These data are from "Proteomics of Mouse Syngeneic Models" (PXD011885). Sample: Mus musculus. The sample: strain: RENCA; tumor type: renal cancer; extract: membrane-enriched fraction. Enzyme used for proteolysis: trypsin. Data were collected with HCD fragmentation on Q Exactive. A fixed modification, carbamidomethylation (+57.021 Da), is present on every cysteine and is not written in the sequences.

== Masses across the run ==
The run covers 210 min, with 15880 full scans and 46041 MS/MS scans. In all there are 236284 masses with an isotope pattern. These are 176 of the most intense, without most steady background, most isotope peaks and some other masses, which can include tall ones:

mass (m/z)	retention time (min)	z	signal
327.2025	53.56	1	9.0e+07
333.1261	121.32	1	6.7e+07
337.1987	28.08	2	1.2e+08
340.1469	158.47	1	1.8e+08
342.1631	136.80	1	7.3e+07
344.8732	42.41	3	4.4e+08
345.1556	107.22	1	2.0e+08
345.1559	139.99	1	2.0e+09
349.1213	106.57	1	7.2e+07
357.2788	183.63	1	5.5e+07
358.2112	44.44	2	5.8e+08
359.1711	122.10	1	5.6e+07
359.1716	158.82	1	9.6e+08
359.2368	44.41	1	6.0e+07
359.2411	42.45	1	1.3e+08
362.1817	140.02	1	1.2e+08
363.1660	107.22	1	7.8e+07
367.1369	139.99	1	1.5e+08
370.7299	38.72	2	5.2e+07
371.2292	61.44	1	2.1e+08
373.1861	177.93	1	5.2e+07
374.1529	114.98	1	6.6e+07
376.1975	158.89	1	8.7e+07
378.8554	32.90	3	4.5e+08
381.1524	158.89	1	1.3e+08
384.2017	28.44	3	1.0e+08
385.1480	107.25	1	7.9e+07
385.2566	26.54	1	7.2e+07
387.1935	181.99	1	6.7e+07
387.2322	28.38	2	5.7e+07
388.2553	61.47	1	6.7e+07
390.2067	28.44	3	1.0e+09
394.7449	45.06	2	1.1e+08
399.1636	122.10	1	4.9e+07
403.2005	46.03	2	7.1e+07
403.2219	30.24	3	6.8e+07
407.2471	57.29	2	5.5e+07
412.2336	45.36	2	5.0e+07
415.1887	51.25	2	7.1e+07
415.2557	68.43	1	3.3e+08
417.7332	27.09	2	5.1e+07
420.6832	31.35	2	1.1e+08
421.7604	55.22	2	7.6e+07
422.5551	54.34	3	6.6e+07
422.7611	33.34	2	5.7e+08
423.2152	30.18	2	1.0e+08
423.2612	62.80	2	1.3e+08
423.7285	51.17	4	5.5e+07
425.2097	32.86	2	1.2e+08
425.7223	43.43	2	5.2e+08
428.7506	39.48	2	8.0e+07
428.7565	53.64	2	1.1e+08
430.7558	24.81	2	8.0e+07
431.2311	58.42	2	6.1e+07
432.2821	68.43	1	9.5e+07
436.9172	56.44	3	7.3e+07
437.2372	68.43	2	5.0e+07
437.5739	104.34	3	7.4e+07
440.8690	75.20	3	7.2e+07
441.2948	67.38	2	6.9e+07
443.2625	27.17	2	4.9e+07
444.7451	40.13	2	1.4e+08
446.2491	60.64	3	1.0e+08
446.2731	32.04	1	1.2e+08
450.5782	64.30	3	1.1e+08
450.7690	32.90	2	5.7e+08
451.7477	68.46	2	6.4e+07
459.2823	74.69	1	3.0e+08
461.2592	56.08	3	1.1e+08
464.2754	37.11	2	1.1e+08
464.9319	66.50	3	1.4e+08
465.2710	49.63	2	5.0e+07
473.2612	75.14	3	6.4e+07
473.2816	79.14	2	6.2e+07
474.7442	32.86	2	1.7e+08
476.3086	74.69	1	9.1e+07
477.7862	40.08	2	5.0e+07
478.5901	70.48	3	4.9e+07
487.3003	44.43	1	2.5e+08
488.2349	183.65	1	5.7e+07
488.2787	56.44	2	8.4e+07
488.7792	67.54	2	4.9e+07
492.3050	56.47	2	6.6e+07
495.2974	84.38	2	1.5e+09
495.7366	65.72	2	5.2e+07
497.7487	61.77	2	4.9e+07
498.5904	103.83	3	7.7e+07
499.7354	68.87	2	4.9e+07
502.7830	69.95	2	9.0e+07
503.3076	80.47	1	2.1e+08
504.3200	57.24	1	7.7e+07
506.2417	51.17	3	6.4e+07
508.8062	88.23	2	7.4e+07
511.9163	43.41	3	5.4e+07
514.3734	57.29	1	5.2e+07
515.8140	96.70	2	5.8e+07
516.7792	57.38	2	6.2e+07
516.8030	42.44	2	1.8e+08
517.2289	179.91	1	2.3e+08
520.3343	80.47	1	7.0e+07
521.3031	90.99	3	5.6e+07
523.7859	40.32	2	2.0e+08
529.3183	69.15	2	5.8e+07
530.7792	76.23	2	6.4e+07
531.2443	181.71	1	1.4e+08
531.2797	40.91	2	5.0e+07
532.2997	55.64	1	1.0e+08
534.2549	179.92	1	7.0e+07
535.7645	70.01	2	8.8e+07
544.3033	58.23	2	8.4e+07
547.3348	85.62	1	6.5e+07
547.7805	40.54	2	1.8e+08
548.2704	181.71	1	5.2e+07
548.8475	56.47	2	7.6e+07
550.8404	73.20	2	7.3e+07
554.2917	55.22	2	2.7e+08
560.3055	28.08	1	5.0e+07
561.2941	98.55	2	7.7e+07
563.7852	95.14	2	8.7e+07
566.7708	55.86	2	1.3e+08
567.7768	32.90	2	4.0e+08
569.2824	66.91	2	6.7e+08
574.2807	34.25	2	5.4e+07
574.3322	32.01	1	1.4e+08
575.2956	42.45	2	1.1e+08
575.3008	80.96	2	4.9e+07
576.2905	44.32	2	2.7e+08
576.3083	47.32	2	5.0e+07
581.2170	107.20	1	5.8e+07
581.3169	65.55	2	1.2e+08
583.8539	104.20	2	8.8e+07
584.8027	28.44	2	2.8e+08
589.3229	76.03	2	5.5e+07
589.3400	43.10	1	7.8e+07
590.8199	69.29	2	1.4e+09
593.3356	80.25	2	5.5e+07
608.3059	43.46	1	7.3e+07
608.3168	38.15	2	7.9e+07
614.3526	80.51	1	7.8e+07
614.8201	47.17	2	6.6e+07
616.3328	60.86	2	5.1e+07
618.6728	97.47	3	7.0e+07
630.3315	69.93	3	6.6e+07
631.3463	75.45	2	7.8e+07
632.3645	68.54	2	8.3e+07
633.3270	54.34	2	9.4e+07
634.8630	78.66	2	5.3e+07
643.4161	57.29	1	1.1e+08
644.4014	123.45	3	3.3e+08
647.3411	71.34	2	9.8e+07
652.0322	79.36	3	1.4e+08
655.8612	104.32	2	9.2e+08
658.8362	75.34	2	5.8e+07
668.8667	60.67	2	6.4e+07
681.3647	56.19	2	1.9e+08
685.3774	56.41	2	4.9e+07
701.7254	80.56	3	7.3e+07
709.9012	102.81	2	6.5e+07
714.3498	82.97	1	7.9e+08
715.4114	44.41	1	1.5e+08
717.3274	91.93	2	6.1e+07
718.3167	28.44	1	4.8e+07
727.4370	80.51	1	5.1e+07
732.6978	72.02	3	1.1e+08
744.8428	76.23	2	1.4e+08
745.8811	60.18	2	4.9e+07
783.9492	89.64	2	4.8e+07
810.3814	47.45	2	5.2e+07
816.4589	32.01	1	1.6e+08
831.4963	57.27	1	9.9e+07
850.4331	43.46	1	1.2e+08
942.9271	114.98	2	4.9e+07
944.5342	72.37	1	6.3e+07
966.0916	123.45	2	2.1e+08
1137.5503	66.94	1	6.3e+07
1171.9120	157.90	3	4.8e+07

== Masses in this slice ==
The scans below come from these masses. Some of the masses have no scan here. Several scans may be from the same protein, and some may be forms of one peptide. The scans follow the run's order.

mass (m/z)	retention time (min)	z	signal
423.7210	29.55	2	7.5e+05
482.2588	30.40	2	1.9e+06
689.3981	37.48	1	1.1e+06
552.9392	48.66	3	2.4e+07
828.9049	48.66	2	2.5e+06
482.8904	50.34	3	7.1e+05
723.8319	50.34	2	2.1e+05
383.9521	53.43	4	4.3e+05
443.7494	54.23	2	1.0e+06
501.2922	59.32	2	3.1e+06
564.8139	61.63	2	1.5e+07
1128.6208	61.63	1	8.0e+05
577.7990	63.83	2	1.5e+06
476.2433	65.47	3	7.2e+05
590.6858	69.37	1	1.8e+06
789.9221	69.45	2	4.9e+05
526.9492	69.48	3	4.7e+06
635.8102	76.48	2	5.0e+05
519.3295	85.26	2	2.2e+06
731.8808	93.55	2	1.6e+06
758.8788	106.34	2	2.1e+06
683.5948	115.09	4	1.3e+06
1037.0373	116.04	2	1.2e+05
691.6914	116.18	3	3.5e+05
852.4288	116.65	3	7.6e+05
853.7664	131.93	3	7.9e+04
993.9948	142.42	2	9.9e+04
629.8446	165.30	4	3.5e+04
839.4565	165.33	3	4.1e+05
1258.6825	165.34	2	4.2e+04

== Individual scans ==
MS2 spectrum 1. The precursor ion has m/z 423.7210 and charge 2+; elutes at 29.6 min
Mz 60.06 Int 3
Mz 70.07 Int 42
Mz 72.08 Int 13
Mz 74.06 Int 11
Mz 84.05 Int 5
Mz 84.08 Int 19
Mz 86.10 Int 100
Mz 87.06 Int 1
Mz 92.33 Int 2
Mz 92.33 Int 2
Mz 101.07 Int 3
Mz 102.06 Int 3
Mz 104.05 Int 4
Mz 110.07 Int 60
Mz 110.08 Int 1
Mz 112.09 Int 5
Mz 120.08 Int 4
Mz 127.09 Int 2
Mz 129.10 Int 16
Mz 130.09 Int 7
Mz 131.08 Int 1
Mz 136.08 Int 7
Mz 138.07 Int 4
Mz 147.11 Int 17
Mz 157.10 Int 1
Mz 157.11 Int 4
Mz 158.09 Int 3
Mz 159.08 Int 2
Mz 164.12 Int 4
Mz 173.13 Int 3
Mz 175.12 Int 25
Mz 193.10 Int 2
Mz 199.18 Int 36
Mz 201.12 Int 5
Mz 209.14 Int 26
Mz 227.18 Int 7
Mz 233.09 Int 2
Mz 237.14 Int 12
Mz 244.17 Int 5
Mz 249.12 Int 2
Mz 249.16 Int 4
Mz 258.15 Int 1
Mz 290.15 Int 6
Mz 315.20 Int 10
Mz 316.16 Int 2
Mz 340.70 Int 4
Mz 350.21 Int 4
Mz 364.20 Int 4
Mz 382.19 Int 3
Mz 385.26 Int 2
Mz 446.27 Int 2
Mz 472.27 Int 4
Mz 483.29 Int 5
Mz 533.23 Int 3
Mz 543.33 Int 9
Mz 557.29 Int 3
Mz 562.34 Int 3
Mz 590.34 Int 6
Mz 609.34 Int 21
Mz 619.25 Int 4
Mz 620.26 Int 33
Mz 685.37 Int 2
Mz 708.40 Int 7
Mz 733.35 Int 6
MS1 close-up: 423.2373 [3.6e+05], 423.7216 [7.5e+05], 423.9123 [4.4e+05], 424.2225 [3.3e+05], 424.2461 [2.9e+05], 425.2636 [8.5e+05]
Match: LLSNEDR
P(correct): 0.98
Could also be: none
Explained peaks: y1 175.12, y2 290.15, y4 533.23, y5 620.26, y6 733.35, b2 227.18, y1-H2O 157.11, y1-NH3 158.09, a2 199.18, imm E-H2O 84.05, imm L/I 86.10, imm N 87.06, imm E 102.06, imm R-NH3 112.09

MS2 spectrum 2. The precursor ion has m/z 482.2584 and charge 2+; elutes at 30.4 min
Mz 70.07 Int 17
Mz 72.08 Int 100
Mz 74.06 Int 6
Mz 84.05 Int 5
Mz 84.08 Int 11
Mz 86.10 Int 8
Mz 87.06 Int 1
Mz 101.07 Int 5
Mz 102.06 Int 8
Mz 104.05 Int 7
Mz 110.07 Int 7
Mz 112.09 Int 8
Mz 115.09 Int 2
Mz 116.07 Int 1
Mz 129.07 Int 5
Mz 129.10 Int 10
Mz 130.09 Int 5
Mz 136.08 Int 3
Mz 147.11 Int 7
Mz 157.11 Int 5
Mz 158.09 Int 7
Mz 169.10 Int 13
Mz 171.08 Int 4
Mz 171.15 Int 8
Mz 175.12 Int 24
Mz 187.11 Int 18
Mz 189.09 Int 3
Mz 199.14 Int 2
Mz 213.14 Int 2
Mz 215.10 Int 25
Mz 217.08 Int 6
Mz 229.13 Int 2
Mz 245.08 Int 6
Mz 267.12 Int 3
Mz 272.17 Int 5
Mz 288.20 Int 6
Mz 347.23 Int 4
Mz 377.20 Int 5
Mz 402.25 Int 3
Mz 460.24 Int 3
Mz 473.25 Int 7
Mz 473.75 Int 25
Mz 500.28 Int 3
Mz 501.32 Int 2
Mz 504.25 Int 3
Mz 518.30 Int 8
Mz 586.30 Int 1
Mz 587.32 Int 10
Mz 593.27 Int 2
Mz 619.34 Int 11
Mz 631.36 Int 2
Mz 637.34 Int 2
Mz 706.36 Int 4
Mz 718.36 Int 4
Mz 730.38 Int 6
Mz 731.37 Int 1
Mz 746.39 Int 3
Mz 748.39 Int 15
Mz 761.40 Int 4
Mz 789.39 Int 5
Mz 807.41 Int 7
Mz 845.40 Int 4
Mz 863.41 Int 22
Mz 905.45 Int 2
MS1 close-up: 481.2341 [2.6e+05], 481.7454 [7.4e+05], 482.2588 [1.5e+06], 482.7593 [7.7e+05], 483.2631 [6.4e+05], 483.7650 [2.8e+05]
Match: RTISEMAR
P(correct): 0.99
Could also be: none
Explained peaks: y1 175.12, y3 377.20, y5 593.27, y6 706.36, y7 807.41, b5 587.32, b6 718.36, b7 789.39, y1-H2O 157.11, y1-NH3 158.09, y2-NH3 229.13, a7 761.40, prec-H2O(2+) 473.25, prec-NH3(2+) 473.75, imm T 74.06, imm E-H2O 84.05, imm L/I 86.10, imm E 102.06, imm M 104.05, imm R-NH3 112.09
Likely also present: VDETGNSLK (2+), giving y1 147.11, b2 215.10, y3 347.23, y5 518.30, y6 619.34, y7 748.39, y8 863.41

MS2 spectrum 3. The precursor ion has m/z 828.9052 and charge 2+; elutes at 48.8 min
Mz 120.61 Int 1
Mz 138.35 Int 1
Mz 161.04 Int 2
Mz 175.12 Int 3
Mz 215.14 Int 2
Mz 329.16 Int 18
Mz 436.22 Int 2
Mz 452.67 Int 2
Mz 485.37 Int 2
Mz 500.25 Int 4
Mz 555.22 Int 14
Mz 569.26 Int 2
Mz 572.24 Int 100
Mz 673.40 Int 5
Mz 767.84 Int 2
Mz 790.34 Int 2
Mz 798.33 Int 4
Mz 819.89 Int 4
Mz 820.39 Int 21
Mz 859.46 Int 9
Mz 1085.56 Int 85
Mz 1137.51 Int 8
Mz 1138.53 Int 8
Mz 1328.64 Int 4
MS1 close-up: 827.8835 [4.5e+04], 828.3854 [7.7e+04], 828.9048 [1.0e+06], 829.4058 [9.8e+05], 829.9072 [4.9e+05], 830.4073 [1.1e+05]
Match: RGDGADPEGEGVTLQR
P(correct): 0.90
Could also be: none
Explained peaks: y1 175.12, y6 673.40, y8 859.46, y10 1085.56, y13 1328.64, b3 329.16, b6 572.24, b6-NH3 555.22, prec-H2O(2+) 819.89, prec-NH3(2+) 820.39, internal-TL 215.14, internal-PEGEGV 569.26

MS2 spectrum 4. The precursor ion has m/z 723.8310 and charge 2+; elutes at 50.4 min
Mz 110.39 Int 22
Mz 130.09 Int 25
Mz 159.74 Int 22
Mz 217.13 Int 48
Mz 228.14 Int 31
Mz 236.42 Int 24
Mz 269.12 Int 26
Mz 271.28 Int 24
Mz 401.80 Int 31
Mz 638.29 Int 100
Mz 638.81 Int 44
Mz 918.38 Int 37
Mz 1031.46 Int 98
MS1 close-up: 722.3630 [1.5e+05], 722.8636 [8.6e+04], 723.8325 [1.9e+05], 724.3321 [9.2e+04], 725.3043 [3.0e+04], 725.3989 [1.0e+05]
Match: GNPFLDSESHSEK
P(correct): 0.90
Could also be: none
Explained peaks: y8 918.38, y9 1031.46, y11(2+) 638.29, b3 269.12, y1-NH3 130.09

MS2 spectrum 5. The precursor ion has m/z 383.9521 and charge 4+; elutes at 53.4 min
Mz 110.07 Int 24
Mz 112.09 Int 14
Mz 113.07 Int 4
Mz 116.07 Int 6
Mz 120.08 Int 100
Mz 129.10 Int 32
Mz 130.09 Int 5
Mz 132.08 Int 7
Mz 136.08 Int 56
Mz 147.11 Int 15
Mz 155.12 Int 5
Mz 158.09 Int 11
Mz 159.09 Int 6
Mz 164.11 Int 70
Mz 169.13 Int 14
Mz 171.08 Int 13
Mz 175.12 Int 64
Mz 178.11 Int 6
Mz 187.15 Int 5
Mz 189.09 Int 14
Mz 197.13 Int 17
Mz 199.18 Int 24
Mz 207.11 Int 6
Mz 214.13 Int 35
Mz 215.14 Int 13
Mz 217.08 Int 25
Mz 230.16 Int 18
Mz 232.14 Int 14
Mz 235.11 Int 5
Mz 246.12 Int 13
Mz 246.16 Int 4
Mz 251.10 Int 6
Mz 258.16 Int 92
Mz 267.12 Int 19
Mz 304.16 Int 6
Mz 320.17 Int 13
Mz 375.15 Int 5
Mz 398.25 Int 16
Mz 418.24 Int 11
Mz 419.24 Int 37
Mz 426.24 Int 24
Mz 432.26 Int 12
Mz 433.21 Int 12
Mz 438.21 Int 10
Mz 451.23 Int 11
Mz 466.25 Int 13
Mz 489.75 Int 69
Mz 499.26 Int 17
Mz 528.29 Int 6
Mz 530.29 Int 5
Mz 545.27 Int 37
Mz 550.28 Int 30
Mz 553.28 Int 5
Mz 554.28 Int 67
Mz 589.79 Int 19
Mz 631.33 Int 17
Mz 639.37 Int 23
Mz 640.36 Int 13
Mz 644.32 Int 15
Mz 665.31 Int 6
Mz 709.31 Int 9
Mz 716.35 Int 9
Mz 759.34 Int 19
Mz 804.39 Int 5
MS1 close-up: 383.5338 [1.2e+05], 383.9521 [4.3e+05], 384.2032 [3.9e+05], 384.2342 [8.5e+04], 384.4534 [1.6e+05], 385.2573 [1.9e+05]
Match: RTPAEIREEFER
P(correct): 0.99
Could also be: none
Explained peaks: y1 175.12, y2 304.16, y3 451.23, y5 709.31, y6(2+) 433.21, y7(2+) 489.75, y8(2+) 554.28, y9(2+) 589.79, b2 258.16, b3(2+) 178.11, b4 426.24, y1-NH3 158.09, y8-H2O(2+) 545.27, a2 230.16, a4 398.25, imm R-NH3 112.09, imm F 120.08

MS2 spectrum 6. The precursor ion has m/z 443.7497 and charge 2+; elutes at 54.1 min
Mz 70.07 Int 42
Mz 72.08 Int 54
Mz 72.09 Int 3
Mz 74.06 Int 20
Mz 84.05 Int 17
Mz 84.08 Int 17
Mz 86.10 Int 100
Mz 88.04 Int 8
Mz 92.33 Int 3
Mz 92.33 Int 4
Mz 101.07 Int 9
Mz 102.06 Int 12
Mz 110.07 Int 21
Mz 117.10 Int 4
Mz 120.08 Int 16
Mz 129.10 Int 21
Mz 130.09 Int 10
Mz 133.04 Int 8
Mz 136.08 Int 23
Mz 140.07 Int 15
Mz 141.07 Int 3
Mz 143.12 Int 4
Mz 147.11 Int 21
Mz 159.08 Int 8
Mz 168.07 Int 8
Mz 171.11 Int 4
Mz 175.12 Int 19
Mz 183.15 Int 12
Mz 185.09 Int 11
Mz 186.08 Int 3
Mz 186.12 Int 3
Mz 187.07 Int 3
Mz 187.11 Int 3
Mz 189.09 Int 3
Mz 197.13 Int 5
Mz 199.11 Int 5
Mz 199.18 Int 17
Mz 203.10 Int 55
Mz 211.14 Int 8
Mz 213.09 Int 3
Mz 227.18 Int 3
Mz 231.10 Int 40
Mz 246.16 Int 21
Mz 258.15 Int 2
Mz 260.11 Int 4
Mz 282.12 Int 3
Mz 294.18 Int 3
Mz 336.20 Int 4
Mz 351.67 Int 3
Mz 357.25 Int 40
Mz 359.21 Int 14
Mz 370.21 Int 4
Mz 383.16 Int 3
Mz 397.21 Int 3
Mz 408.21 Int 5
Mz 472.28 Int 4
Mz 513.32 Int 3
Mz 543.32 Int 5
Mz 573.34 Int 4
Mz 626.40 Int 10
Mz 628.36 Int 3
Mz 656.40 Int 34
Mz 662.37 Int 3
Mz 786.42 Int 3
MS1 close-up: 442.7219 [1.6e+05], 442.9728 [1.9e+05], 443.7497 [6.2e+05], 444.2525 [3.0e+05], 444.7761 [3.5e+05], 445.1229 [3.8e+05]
Match: TELADPIK
P(correct): 0.99
Could also be: none
Explained peaks: y1 147.11, y3 357.25, y5 543.32, y6 656.40, b2 231.10, y1-H2O 129.10, y1-NH3 130.09, b2-H2O 213.09, b4-H2O 397.21, a1 74.06, a2 203.10, internal-AD-CO 159.08, internal-PI-CO 183.15, internal-AD 187.07, internal-PI 211.14, imm P 70.07, imm E-H2O 84.05, imm K-NH3 84.08, imm L/I 86.10, imm D 88.04, imm E 102.06

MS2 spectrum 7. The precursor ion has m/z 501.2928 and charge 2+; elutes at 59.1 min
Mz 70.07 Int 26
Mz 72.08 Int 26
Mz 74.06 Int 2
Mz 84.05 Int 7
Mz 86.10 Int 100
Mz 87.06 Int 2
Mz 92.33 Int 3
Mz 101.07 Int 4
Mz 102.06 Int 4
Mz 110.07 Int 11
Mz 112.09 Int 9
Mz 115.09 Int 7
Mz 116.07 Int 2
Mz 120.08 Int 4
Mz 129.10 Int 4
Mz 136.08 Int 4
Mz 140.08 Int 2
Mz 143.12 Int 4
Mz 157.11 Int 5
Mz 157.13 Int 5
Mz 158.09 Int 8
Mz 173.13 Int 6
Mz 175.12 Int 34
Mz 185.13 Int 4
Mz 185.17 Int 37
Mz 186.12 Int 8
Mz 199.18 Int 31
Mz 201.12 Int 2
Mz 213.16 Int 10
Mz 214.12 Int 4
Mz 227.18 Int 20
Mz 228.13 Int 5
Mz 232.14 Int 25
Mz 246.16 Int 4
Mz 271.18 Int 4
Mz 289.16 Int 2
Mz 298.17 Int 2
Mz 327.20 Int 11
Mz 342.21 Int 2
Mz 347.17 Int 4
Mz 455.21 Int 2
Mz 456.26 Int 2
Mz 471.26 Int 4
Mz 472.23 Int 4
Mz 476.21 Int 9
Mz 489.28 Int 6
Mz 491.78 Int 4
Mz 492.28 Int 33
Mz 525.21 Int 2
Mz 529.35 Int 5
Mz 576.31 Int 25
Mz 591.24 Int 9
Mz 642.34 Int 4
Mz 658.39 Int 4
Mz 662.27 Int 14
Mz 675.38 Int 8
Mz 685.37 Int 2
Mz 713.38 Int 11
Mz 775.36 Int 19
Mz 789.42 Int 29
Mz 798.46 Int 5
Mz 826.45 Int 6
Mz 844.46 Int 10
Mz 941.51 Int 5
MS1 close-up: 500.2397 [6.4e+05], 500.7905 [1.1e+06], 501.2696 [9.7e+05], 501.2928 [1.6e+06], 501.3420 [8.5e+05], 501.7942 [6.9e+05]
Match: VINVSSIGGR
P(correct): 0.95
Could also be: none
Explained peaks: y1 175.12, y2 232.14, y3 289.16, y5 489.28, y6 576.31, y7 675.38, y8 789.42, b2 213.16, b3 327.20, y1-H2O 157.11, y1-NH3 158.09, y5-H2O 471.26, a2 185.17, internal-SI-CO 173.13, internal-NV-CO 186.12, internal-SI 201.12, internal-NV 214.12, internal-IN 228.13, imm V 72.08, imm L/I 86.10, imm N 87.06, imm R-NH3 112.09
Likely also present: RWEVAALR (2+), giving b3 472.23, y5 529.35, b5 642.34, y6 658.39, b6 713.38, y7 844.46

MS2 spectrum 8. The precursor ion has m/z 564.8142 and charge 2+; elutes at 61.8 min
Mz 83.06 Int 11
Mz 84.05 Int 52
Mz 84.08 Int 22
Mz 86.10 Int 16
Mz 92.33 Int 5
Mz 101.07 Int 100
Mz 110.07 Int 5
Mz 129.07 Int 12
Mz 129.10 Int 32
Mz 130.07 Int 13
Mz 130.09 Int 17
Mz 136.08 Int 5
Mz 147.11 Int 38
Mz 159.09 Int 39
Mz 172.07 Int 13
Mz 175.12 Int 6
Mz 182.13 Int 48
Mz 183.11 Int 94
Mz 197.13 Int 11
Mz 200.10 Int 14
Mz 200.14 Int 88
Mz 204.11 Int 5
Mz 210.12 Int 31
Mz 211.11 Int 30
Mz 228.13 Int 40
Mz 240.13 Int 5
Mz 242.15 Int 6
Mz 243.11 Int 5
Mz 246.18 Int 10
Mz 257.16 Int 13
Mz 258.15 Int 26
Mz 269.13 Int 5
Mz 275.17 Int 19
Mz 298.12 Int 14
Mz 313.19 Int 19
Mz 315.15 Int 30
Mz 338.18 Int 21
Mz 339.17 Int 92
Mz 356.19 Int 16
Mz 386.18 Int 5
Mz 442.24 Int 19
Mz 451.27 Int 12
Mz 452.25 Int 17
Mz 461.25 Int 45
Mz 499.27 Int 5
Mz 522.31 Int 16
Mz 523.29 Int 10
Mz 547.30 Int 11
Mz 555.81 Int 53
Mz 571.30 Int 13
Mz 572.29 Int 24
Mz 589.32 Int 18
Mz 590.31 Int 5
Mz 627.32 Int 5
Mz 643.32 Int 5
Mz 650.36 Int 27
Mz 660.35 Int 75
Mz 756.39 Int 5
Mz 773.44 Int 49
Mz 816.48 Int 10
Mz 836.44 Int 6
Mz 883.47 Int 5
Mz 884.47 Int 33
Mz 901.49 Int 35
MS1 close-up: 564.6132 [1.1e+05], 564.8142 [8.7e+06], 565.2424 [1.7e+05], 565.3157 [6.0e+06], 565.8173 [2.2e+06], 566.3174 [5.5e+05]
Match: QVQLAQWQK
P(correct): 0.99
Could also be: none
Explained peaks: y1 147.11, y2 275.17, y3 461.25, y5 660.35, y6 773.44, y7 901.49, b2 228.13, b3 356.19, y1-H2O 129.10, y1-NH3 130.09, y2-H2O 257.16, y2-NH3 258.15, y4-H2O 571.30, y4-NH3 572.29, y5-NH3 643.32, y7-NH3 884.47, b2-H2O 210.12, b2-NH3 211.11, b3-H2O 338.18, b3-NH3 339.17, b4-H2O 451.27, b4-NH3 452.25, b5-H2O 522.31, b5-NH3 523.29, b6-H2O 650.36, b7-H2O 836.44, a1 101.07, a2 200.14, prec-H2O(2+) 555.81, internal-AQ 200.10, internal-QL 242.15, internal-QLA 313.19, internal-QW 315.15, internal-AQW 386.18, internal-LAQW 499.27, imm Q-NH3 84.05, imm K-NH3 84.08, imm L/I 86.10, imm W 159.09

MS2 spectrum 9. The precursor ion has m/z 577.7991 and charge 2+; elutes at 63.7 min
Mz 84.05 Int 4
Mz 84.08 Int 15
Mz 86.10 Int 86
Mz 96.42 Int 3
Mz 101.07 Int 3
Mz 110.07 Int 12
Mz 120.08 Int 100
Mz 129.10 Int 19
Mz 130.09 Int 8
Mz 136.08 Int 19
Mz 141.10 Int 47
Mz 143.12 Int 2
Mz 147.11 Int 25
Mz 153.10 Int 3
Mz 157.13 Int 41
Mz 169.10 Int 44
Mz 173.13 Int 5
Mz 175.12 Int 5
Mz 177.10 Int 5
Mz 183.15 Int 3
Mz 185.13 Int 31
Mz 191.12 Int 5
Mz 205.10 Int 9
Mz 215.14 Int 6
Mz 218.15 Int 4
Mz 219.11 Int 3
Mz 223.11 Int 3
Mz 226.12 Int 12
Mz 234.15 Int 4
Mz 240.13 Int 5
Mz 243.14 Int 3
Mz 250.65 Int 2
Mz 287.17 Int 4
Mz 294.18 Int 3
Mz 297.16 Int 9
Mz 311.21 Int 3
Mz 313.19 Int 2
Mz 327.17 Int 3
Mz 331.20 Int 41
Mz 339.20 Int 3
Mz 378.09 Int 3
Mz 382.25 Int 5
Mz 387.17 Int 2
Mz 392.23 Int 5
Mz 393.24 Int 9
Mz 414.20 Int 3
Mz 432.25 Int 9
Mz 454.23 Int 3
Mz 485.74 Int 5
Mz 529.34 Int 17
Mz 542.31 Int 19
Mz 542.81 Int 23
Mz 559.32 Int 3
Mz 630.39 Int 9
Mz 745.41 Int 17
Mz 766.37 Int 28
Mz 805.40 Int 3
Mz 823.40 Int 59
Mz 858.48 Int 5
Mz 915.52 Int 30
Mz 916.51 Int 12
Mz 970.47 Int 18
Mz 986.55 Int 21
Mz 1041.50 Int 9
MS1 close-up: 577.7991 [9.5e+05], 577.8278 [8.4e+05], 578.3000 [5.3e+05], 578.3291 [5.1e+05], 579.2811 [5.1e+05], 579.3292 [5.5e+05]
Match: LAFGGGGYTPSK
P(correct): 0.99
Could also be: none
Explained peaks: y1 147.11, y2 234.15, y3 331.20, y4 432.25, y8 766.37, y9 823.40, y10 970.47, y10(2+) 485.74, y11 1041.50, b2 185.13, y1-H2O 129.10, y1-NH3 130.09, y3-H2O 313.19, a2 157.13, internal-FG-CO 177.10, internal-FG 205.10, imm K-NH3 84.08, imm L/I 86.10, imm F 120.08, imm Y 136.08
Likely also present: APAGIDTPLTAK (2+), giving b2 169.10, y2 218.15, b3 240.13, b4 297.16, y5 529.34, y6 630.39, y7 745.41, y9 915.52, y10 986.55

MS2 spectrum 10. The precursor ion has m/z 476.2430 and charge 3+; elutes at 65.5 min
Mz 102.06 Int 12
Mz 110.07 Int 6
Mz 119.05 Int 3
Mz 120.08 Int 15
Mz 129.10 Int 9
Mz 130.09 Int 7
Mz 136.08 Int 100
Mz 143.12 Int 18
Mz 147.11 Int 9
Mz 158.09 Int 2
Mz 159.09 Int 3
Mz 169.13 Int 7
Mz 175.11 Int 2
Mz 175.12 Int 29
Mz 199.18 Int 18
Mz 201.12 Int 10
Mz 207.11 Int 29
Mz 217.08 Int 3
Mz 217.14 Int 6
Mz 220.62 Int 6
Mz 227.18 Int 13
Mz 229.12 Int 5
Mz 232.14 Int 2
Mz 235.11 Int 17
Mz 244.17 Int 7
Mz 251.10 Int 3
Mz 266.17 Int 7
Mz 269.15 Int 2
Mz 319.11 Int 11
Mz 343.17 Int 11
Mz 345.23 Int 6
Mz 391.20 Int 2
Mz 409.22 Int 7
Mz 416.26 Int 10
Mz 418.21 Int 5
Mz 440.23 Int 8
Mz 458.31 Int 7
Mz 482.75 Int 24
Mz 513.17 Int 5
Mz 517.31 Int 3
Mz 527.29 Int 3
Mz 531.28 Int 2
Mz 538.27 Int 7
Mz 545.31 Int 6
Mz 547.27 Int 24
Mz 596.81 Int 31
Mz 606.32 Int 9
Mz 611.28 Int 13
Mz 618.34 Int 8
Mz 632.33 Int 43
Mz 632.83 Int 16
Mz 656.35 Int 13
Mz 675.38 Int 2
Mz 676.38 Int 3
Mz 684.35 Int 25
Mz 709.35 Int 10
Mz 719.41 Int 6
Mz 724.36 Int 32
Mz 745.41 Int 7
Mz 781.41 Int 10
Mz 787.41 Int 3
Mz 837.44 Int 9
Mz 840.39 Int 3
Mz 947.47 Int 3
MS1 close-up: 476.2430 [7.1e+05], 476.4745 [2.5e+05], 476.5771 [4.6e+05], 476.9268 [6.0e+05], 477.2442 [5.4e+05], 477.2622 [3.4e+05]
Match: YAVEGFNDSLRR
P(correct): 0.99
Could also be: none
Explained peaks: y1 175.12, y4(2+) 266.17, y8(2+) 482.75, y9(2+) 547.27, y10(2+) 596.81, y11(2+) 632.33, b2 235.11, y1-NH3 158.09, y8-NH3 947.47, y9-H2O(2+) 538.27, a2 207.11, internal-SL 201.12, internal-VE 229.12, imm E 102.06, imm F 120.08, imm Y 136.08

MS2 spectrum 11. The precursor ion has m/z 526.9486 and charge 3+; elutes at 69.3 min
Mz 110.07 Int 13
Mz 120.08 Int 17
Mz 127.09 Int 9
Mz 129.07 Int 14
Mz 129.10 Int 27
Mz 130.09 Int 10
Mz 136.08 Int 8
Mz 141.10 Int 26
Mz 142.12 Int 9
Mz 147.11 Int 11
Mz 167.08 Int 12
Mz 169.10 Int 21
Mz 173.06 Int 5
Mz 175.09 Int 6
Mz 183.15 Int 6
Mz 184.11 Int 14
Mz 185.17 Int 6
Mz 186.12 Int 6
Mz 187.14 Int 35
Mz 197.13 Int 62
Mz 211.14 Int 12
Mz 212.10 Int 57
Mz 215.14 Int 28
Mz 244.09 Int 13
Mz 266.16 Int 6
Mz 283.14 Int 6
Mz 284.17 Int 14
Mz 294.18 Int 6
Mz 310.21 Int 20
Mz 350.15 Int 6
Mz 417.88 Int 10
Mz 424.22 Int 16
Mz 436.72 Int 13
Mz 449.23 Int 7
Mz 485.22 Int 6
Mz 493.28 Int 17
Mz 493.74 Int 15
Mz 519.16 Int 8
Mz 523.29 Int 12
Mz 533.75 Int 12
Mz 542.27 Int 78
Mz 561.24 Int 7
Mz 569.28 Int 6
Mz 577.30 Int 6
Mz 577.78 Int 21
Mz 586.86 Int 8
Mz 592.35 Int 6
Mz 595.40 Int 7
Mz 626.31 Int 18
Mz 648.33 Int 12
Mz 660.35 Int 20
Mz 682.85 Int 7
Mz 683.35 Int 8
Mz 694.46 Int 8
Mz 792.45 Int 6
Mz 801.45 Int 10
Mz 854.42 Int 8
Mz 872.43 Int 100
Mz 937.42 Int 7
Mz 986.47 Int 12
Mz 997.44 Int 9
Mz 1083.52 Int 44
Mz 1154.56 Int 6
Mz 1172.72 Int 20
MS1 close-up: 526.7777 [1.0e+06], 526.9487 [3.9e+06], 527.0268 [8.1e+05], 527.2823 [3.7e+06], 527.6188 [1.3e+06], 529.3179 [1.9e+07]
Match: ITLPAPNPDHVGGYK
P(correct): 0.99
Could also be: none
Explained peaks: y1 147.11, y4 424.22, y5 523.29, y6 660.35, y8 872.43, y8(2+) 436.72, y9 986.47, y9(2+) 493.74, y10 1083.52, y10(2+) 542.27, y11 1154.56, y11(2+) 577.78, y12(2+) 626.31, y12(3+) 417.88, y13(2+) 682.85, b2 215.14, y1-H2O 129.10, y1-NH3 130.09, y8-H2O 854.42, y9-NH3(2+) 485.22, y10-NH3(2+) 533.75, b2-H2O 197.13, b3-H2O 310.21, a2 187.14, internal-PA-CO 141.10, internal-PA 169.10, internal-LP-CO 183.15, internal-PN-CO 184.11, internal-LP 211.14, internal-PN 212.10, internal-APN 283.14, internal-PDH 350.15, internal-PNPDH 561.24, imm H 110.07, imm Y 136.08, y13(2+) iso1 683.35

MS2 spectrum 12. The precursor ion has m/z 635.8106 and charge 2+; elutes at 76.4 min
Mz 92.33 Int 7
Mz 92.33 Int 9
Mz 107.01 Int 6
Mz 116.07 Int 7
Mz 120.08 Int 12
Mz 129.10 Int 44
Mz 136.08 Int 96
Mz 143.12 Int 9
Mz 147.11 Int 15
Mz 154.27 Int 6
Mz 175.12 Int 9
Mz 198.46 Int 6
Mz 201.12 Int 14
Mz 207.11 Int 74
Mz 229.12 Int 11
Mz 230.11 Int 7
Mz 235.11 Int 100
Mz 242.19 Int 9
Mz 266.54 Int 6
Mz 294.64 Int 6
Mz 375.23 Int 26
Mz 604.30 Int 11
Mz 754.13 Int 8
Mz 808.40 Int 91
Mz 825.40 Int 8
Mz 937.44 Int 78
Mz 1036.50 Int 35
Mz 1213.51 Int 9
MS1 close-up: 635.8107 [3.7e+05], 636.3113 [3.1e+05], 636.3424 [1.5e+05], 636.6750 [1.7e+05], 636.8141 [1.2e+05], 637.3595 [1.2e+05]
Match: YAVEGFNDSLR
P(correct): 0.99
Could also be: none
Explained peaks: y1 175.12, y3 375.23, y5 604.30, y7 808.40, y8 937.44, y9 1036.50, b2 235.11, a2 207.11, internal-SL 201.12, internal-VE 229.12, imm F 120.08, imm Y 136.08

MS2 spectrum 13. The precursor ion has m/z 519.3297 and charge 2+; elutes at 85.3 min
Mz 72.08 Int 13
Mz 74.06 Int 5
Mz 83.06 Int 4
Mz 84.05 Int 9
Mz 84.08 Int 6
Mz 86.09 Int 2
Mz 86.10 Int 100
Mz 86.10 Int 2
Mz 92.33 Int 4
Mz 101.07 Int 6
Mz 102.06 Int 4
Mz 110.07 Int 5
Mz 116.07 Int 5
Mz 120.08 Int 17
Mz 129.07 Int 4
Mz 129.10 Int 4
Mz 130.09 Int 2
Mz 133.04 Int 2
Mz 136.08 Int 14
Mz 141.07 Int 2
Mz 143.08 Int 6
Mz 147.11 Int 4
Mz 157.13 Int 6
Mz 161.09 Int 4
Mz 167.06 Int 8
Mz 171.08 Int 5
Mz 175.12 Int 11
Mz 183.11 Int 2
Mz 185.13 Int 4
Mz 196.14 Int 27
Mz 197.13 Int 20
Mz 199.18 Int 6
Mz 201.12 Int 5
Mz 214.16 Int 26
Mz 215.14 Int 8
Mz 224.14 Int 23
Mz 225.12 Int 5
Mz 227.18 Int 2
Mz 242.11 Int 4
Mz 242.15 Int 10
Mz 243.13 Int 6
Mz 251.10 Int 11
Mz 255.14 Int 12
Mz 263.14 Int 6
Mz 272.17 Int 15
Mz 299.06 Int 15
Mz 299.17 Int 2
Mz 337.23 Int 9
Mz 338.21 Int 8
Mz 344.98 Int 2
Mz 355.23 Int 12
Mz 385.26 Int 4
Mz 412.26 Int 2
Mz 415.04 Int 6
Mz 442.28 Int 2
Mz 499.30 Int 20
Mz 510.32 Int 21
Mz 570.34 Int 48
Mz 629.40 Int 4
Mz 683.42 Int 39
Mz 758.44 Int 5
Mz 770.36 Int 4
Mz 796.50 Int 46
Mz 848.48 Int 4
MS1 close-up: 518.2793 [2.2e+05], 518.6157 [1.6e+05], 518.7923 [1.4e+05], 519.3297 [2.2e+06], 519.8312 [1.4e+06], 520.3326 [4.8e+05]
Match: QLLLANIPR
P(correct): 0.99
Could also be: none
Explained peaks: y1 175.12, y2 272.17, y3 385.26, y4 499.30, y5 570.34, y6 683.42, y7 796.50, b2 242.15, b3 355.23, y2-NH3 255.14, b2-H2O 224.14, b2-NH3 225.12, b3-H2O 337.23, b3-NH3 338.21, a1 101.07, a2 214.16, prec-H2O(2+) 510.32, internal-LA-CO 157.13, internal-LA 185.13, internal-LL-CO 199.18, internal-LL 227.18, internal-LAN 299.17, internal-LLAN 412.26, imm Q-NH3 84.05, imm L/I 86.10

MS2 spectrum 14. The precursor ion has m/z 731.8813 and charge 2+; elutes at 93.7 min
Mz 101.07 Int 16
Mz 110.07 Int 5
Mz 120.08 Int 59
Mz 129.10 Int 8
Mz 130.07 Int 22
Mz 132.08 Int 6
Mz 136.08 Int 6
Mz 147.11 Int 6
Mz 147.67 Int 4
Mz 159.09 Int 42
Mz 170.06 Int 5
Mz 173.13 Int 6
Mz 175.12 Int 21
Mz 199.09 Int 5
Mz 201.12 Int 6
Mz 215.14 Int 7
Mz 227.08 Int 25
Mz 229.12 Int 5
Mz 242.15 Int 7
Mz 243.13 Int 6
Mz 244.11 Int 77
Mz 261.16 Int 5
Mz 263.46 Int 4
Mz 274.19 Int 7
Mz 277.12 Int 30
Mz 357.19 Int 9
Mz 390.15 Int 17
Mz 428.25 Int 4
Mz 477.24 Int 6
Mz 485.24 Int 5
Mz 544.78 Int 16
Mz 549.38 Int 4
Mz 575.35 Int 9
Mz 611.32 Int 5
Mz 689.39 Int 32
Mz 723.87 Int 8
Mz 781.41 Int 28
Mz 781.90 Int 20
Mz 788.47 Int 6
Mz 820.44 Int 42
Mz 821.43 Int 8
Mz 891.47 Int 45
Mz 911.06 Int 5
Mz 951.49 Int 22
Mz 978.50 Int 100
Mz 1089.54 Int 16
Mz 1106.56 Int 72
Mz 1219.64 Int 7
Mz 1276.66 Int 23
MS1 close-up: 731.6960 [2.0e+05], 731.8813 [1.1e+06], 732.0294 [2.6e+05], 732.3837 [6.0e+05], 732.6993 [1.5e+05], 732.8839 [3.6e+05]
Match: WGIQSAMNTSIVR
P(correct): 0.99
Could also be: none
Explained peaks: y1 175.12, y2 274.19, y5 575.35, y6 689.39, y7 820.44, y8 891.47, y9 978.50, y10 1106.56, y11 1219.64, y12 1276.66, b2 244.11, b3 357.19, b4 485.24, y10-NH3 1089.54, y10-H2O(2+) 544.78, internal-SI-CO 173.13, internal-SI 201.12, internal-IQ 242.15, imm Q 101.07, imm W 159.09

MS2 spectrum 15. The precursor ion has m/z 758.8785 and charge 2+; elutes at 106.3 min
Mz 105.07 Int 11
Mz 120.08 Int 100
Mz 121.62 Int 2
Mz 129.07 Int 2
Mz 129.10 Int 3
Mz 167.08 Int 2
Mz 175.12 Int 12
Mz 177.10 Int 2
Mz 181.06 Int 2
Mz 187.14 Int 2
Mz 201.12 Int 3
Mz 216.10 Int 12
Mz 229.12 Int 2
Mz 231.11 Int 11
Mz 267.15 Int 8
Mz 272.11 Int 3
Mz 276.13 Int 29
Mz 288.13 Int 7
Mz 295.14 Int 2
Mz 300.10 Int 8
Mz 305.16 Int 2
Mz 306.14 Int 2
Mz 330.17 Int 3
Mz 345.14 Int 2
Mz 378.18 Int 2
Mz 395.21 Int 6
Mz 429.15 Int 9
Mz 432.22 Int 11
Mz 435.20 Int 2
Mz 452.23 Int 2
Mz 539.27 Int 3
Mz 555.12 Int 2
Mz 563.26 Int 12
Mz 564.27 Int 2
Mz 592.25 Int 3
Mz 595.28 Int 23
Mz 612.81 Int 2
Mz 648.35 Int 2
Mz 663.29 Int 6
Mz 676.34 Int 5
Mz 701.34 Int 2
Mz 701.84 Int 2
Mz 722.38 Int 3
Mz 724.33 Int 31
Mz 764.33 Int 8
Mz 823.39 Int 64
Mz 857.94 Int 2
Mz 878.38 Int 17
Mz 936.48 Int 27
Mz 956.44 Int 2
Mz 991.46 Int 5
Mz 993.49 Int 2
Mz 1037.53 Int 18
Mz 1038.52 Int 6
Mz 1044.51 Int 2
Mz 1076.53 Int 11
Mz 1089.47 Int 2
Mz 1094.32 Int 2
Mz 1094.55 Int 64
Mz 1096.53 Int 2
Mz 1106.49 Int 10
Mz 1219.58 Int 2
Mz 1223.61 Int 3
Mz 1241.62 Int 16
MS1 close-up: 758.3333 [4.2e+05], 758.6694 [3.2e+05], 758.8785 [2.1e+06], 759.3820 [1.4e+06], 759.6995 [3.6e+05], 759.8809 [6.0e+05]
Match: AGFFGTIVEYGAER
P(correct): 0.99
Could also be: none
Explained peaks: y1 175.12, y4 432.22, y5 595.28, y6 724.33, y7 823.39, y8 936.48, y9 1037.53, y10 1094.55, y11 1241.62, b2 129.07, b3 276.13, y10-H2O 1076.53, y11-H2O 1223.61, b6-H2O 563.26, b7-H2O 676.34, internal-VE-CO 201.12, internal-VE 229.12, internal-FF-CO 267.15, internal-FGT-H2O 288.13, internal-FF 295.14, internal-FGT 306.14, imm F 120.08

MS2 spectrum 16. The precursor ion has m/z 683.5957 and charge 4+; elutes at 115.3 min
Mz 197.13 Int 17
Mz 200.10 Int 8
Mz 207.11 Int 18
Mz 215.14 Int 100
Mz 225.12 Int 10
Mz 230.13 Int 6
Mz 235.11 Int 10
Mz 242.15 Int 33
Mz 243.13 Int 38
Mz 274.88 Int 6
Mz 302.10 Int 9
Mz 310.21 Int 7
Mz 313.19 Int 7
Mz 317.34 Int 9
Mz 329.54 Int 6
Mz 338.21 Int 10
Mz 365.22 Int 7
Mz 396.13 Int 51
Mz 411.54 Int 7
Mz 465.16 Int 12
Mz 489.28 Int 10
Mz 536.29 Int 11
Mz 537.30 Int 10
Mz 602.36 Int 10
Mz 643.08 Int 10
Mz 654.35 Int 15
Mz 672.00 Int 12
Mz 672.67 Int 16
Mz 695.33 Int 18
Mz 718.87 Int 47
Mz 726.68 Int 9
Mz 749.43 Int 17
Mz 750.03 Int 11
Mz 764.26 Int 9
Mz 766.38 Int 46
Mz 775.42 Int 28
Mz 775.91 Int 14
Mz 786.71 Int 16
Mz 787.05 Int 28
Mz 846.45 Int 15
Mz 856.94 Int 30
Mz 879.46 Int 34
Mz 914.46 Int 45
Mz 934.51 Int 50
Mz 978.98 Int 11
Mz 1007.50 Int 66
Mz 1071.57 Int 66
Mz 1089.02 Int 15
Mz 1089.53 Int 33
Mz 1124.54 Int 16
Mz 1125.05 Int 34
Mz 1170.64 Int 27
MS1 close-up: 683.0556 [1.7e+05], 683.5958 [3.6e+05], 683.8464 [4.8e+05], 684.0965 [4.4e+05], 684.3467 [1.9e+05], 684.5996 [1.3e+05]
Match: ELLQAYGEDYIEHVHGQFLNSLR
P(correct): 0.99
Could also be: none
Explained peaks: y4 489.28, y5 602.36, y6 749.43, y8 934.51, y9 1071.57, y9(2+) 536.29, y10 1170.64, y11(2+) 654.35, y12(2+) 718.87, y13(2+) 775.42, y14(2+) 856.94, y15(2+) 914.46, y16(2+) 978.98, y17(2+) 1007.50, y17(3+) 672.00, y18(2+) 1089.02, y19(2+) 1124.54, y19(3+) 750.03, b2 243.13, b2-H2O 225.12, b3-H2O 338.21, b5-H2O 537.30, a2 215.14, internal-QA 200.10, internal-AY-CO 207.11, internal-AY 235.11, internal-LQ 242.15, internal-GED 302.10, internal-LQA 313.19, internal-YGED 465.16, y18(2+) iso1 1089.53, y19(2+) iso1 1125.05

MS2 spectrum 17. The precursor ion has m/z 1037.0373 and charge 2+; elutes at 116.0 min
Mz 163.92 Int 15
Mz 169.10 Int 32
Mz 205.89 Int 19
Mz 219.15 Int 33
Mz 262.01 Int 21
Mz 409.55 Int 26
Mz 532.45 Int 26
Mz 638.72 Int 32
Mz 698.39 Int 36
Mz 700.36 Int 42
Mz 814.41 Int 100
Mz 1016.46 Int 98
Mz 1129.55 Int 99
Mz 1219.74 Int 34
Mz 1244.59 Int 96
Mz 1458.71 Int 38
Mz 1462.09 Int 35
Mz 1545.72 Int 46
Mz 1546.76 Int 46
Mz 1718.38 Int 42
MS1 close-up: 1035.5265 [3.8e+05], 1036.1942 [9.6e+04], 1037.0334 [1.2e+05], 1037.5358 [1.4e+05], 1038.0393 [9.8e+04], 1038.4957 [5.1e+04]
Match: VFPALSTLDLSDNPELGER
P(correct): 0.90
Could also be: none
Explained peaks: y6 700.36, y7 814.41, y9 1016.46, y10 1129.55, y11 1244.59, y13 1458.71, y14 1545.72, b7-H2O 698.39, a2 219.15, internal-PA 169.10

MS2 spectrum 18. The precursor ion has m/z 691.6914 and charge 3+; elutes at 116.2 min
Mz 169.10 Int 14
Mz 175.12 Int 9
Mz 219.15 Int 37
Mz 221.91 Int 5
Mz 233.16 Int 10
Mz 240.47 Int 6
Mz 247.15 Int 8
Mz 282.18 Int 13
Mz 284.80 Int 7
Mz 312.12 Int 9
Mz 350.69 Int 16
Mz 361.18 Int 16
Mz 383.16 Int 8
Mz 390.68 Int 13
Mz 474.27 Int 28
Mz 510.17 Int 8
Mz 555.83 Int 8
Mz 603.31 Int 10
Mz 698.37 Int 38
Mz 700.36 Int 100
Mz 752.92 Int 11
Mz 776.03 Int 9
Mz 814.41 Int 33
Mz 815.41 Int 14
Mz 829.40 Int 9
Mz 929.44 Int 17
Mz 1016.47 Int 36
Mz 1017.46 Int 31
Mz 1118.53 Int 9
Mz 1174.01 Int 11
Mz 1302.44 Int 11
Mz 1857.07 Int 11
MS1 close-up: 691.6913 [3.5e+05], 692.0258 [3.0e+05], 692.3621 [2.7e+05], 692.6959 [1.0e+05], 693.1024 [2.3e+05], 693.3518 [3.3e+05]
Same neutral mass as scan 17, at another charge and at about the same time. Shared peaks include that scan's y6, y7 and y9.
Match: VFPALSTLDLSDNPELGER
P(correct): 0.99
Could also be: none
Explained peaks: y1 175.12, y3 361.18, y4 474.27, y5 603.31, y6 700.36, y6(2+) 350.69, y7 814.41, y8 929.44, y9 1016.47, b2 247.15, a2 219.15, internal-PA 169.10, internal-PAL 282.18

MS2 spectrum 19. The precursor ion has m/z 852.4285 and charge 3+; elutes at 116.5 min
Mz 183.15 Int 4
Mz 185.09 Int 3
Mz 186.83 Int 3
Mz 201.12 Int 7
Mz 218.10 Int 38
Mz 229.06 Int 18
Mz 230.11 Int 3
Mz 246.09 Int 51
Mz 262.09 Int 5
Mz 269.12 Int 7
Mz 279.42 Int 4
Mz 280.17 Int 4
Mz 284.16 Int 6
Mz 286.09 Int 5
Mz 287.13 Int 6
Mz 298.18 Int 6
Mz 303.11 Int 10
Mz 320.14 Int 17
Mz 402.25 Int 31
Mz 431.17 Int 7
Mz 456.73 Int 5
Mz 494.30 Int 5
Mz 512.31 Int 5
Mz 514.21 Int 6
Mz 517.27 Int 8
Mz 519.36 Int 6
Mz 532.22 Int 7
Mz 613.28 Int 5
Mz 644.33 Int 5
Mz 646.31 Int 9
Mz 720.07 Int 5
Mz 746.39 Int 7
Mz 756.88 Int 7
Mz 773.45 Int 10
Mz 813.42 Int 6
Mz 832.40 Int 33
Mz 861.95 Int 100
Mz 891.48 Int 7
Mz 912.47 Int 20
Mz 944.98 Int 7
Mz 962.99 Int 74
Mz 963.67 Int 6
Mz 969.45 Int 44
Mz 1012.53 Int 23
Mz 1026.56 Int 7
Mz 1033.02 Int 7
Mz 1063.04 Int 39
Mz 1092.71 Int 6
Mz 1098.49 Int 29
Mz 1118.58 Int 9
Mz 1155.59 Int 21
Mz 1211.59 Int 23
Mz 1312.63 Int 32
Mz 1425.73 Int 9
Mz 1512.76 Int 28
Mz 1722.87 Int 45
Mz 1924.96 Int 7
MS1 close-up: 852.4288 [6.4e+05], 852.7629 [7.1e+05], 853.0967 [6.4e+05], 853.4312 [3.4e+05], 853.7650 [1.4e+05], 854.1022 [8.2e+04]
Match: NMGQTVTTPLSLTLEHWEDVQR
P(correct): 0.99
Could also be: none
Explained peaks: y3 402.25, y4 517.27, y5 646.31, y6 832.40, y7 969.45, y8 1098.49, y9 1211.59, y10 1312.63, y11 1425.73, y12 1512.76, y12(2+) 756.88, y13(2+) 813.42, y14 1722.87, y14(2+) 861.95, y15(2+) 912.47, y16 1924.96, y16(2+) 962.99, y17(2+) 1012.53, y18(2+) 1063.04, y20(2+) 1155.59, b2 246.09, b3 303.11, b4 431.17, b5 532.22, y19-NH3(2+) 1118.58, b2-NH3 229.06, b3-NH3 286.09, b5-H2O 514.21, b6-H2O 613.28, a2 218.10, internal-TV 201.12, internal-QT 230.11, internal-GQT-H2O 269.12, internal-PLS-H2O 280.17, internal-GQT 287.13, internal-PLS 298.18, internal-PLSLT 512.31

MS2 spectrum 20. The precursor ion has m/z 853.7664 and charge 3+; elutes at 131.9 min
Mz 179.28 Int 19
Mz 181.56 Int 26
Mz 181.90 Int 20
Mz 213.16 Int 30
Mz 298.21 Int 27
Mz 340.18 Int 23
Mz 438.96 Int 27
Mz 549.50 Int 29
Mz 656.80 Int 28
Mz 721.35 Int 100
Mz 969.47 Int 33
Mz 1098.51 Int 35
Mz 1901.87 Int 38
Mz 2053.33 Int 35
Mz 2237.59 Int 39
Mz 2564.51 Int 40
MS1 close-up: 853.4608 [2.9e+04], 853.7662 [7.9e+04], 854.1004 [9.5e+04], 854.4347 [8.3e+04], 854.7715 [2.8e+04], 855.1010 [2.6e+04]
Match: VILAEFDYTAQPLETFPFDQSK
P(correct): 0.60
Could also be: none of these, probability 0.40
Explained peaks: y6 721.35, y8 969.47, y9 1098.51, b2 213.16, internal-ILA 298.21, internal-PLE 340.18

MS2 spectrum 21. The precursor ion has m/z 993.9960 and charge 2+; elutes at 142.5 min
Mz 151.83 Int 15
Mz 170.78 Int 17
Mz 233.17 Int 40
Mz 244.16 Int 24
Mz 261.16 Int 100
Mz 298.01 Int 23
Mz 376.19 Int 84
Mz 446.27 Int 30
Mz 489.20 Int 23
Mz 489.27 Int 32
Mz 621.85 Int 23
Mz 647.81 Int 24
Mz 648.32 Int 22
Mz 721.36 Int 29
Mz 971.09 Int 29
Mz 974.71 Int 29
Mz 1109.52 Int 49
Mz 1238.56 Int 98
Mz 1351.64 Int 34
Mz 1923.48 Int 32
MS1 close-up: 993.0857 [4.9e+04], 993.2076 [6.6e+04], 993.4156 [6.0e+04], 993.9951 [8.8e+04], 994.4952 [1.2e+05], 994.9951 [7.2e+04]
Match: LFLDFLEEFQGSDGEIK
P(correct): 0.90
Could also be: none
Explained peaks: y4 446.27, y6 648.32, y10 1109.52, y11 1238.56, y12 1351.64, b2 261.16, b4 489.27, a2 233.17, internal-FLD 376.19

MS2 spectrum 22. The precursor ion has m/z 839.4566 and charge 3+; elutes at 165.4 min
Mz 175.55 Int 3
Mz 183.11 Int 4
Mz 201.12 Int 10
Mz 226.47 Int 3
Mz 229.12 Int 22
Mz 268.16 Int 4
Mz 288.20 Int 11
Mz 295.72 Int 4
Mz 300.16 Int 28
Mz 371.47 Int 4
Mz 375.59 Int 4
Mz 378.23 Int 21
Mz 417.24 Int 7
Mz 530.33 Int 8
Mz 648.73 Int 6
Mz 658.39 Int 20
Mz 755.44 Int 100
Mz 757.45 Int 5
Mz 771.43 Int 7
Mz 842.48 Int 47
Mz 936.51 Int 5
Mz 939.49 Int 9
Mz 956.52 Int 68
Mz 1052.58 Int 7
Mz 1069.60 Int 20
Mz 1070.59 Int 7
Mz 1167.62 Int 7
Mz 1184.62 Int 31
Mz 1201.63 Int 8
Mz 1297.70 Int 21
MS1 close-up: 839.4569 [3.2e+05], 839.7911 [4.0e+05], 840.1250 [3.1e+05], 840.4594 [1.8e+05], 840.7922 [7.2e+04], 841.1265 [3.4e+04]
Match: LDAMGFTVLATVLDLNSPGALELR
P(correct): 0.99
Could also be: none
Explained peaks: y2 288.20, y3 417.24, y4 530.33, y6 658.39, y7 755.44, y7(2+) 378.23, y8 842.48, y9 956.52, y10 1069.60, y11 1184.62, y12 1297.70, b2 229.12, b3 300.16, y9-NH3 939.49, y10-NH3 1052.58, b12-H2O 1201.63, a2 201.12

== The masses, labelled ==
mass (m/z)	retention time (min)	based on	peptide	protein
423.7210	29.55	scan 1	LLSNEDR	Baz1b (or a close relative)
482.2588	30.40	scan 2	RTISEMAR	Steap3
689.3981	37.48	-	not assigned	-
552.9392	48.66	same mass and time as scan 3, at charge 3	RGDGADPEGEGVTLQR	Slc7a5
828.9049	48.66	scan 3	RGDGADPEGEGVTLQR	Slc7a5
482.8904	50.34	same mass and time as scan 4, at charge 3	GNPFLDSESHSEK	Cd14
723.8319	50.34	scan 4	GNPFLDSESHSEK	Cd14
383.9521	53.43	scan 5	RTPAEIREEFER	Dnajc11
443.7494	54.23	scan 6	TELADPIK	Dhrs9
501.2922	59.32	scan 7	VINVSSIGGR	Dhrs9
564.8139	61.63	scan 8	QVQLAQWQK	Coa3
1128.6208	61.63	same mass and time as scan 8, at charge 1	QVQLAQWQK	Coa3
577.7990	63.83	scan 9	LAFGGGGYTPSK	Dhrs9
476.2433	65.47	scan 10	YAVEGFNDSLRR	Dhrs9
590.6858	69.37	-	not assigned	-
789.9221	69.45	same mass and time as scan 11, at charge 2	ITLPAPNPDHVGGYK	Slc25a13
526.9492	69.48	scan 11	ITLPAPNPDHVGGYK	Slc25a13
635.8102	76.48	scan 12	YAVEGFNDSLR	Dhrs9
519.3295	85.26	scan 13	QLLLANIPR	Hsd11b2
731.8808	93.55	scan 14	WGIQSAMNTSIVR	Dnajc11
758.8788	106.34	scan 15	AGFFGTIVEYGAER	Dnajc11
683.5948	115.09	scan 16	ELLQAYGEDYIEHVHGQFLNSLR	Hsd11b2
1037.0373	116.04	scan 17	VFPALSTLDLSDNPELGER	Cd14
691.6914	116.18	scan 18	VFPALSTLDLSDNPELGER	Cd14
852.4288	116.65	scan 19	NMGQTVTTPLSLTLEHWEDVQR	Glyco-gag polyprotein (A0A068F126)
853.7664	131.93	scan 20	VILAEFDYTAQPLETFPFDQSK (uncertain)	Sqor, if the peptide is right
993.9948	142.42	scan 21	LFLDFLEEFQGSDGEIK	Mcm6
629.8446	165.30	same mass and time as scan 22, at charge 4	LDAMGFTVLATVLDLNSPGALELR	Hsd11b2
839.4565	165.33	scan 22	LDAMGFTVLATVLDLNSPGALELR	Hsd11b2
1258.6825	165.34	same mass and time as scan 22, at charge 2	LDAMGFTVLATVLDLNSPGALELR	Hsd11b2

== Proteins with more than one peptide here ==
- Scans 4, 17 and 18: 2 peptides of Monocyte differentiation antigen CD14 (Cd14, P10810). These scans cover residues 188-206 and 322-334 of its 366 residues.
- Scans 5, 14 and 15: 3 peptides of DnaJ homolog subfamily C member 11 (Dnajc11, Q5U458). These scans cover residues 98-109, 274-286 and 328-341 of its 559 residues.
- Scans 6, 7, 9, 10 and 12: 5 peptides of Dehydrogenase/reductase SDR family member 9 (Dhrs9, Q58NB6). These scans cover residues 159-192 and 211-218 of its 319 residues.
- Scans 13, 16 and 22: 3 peptides of 11-beta-hydroxysteroid dehydrogenase type 2 (Hsd11b2, P51661). These scans cover residues 102-125 and 281-312 of its 386 residues.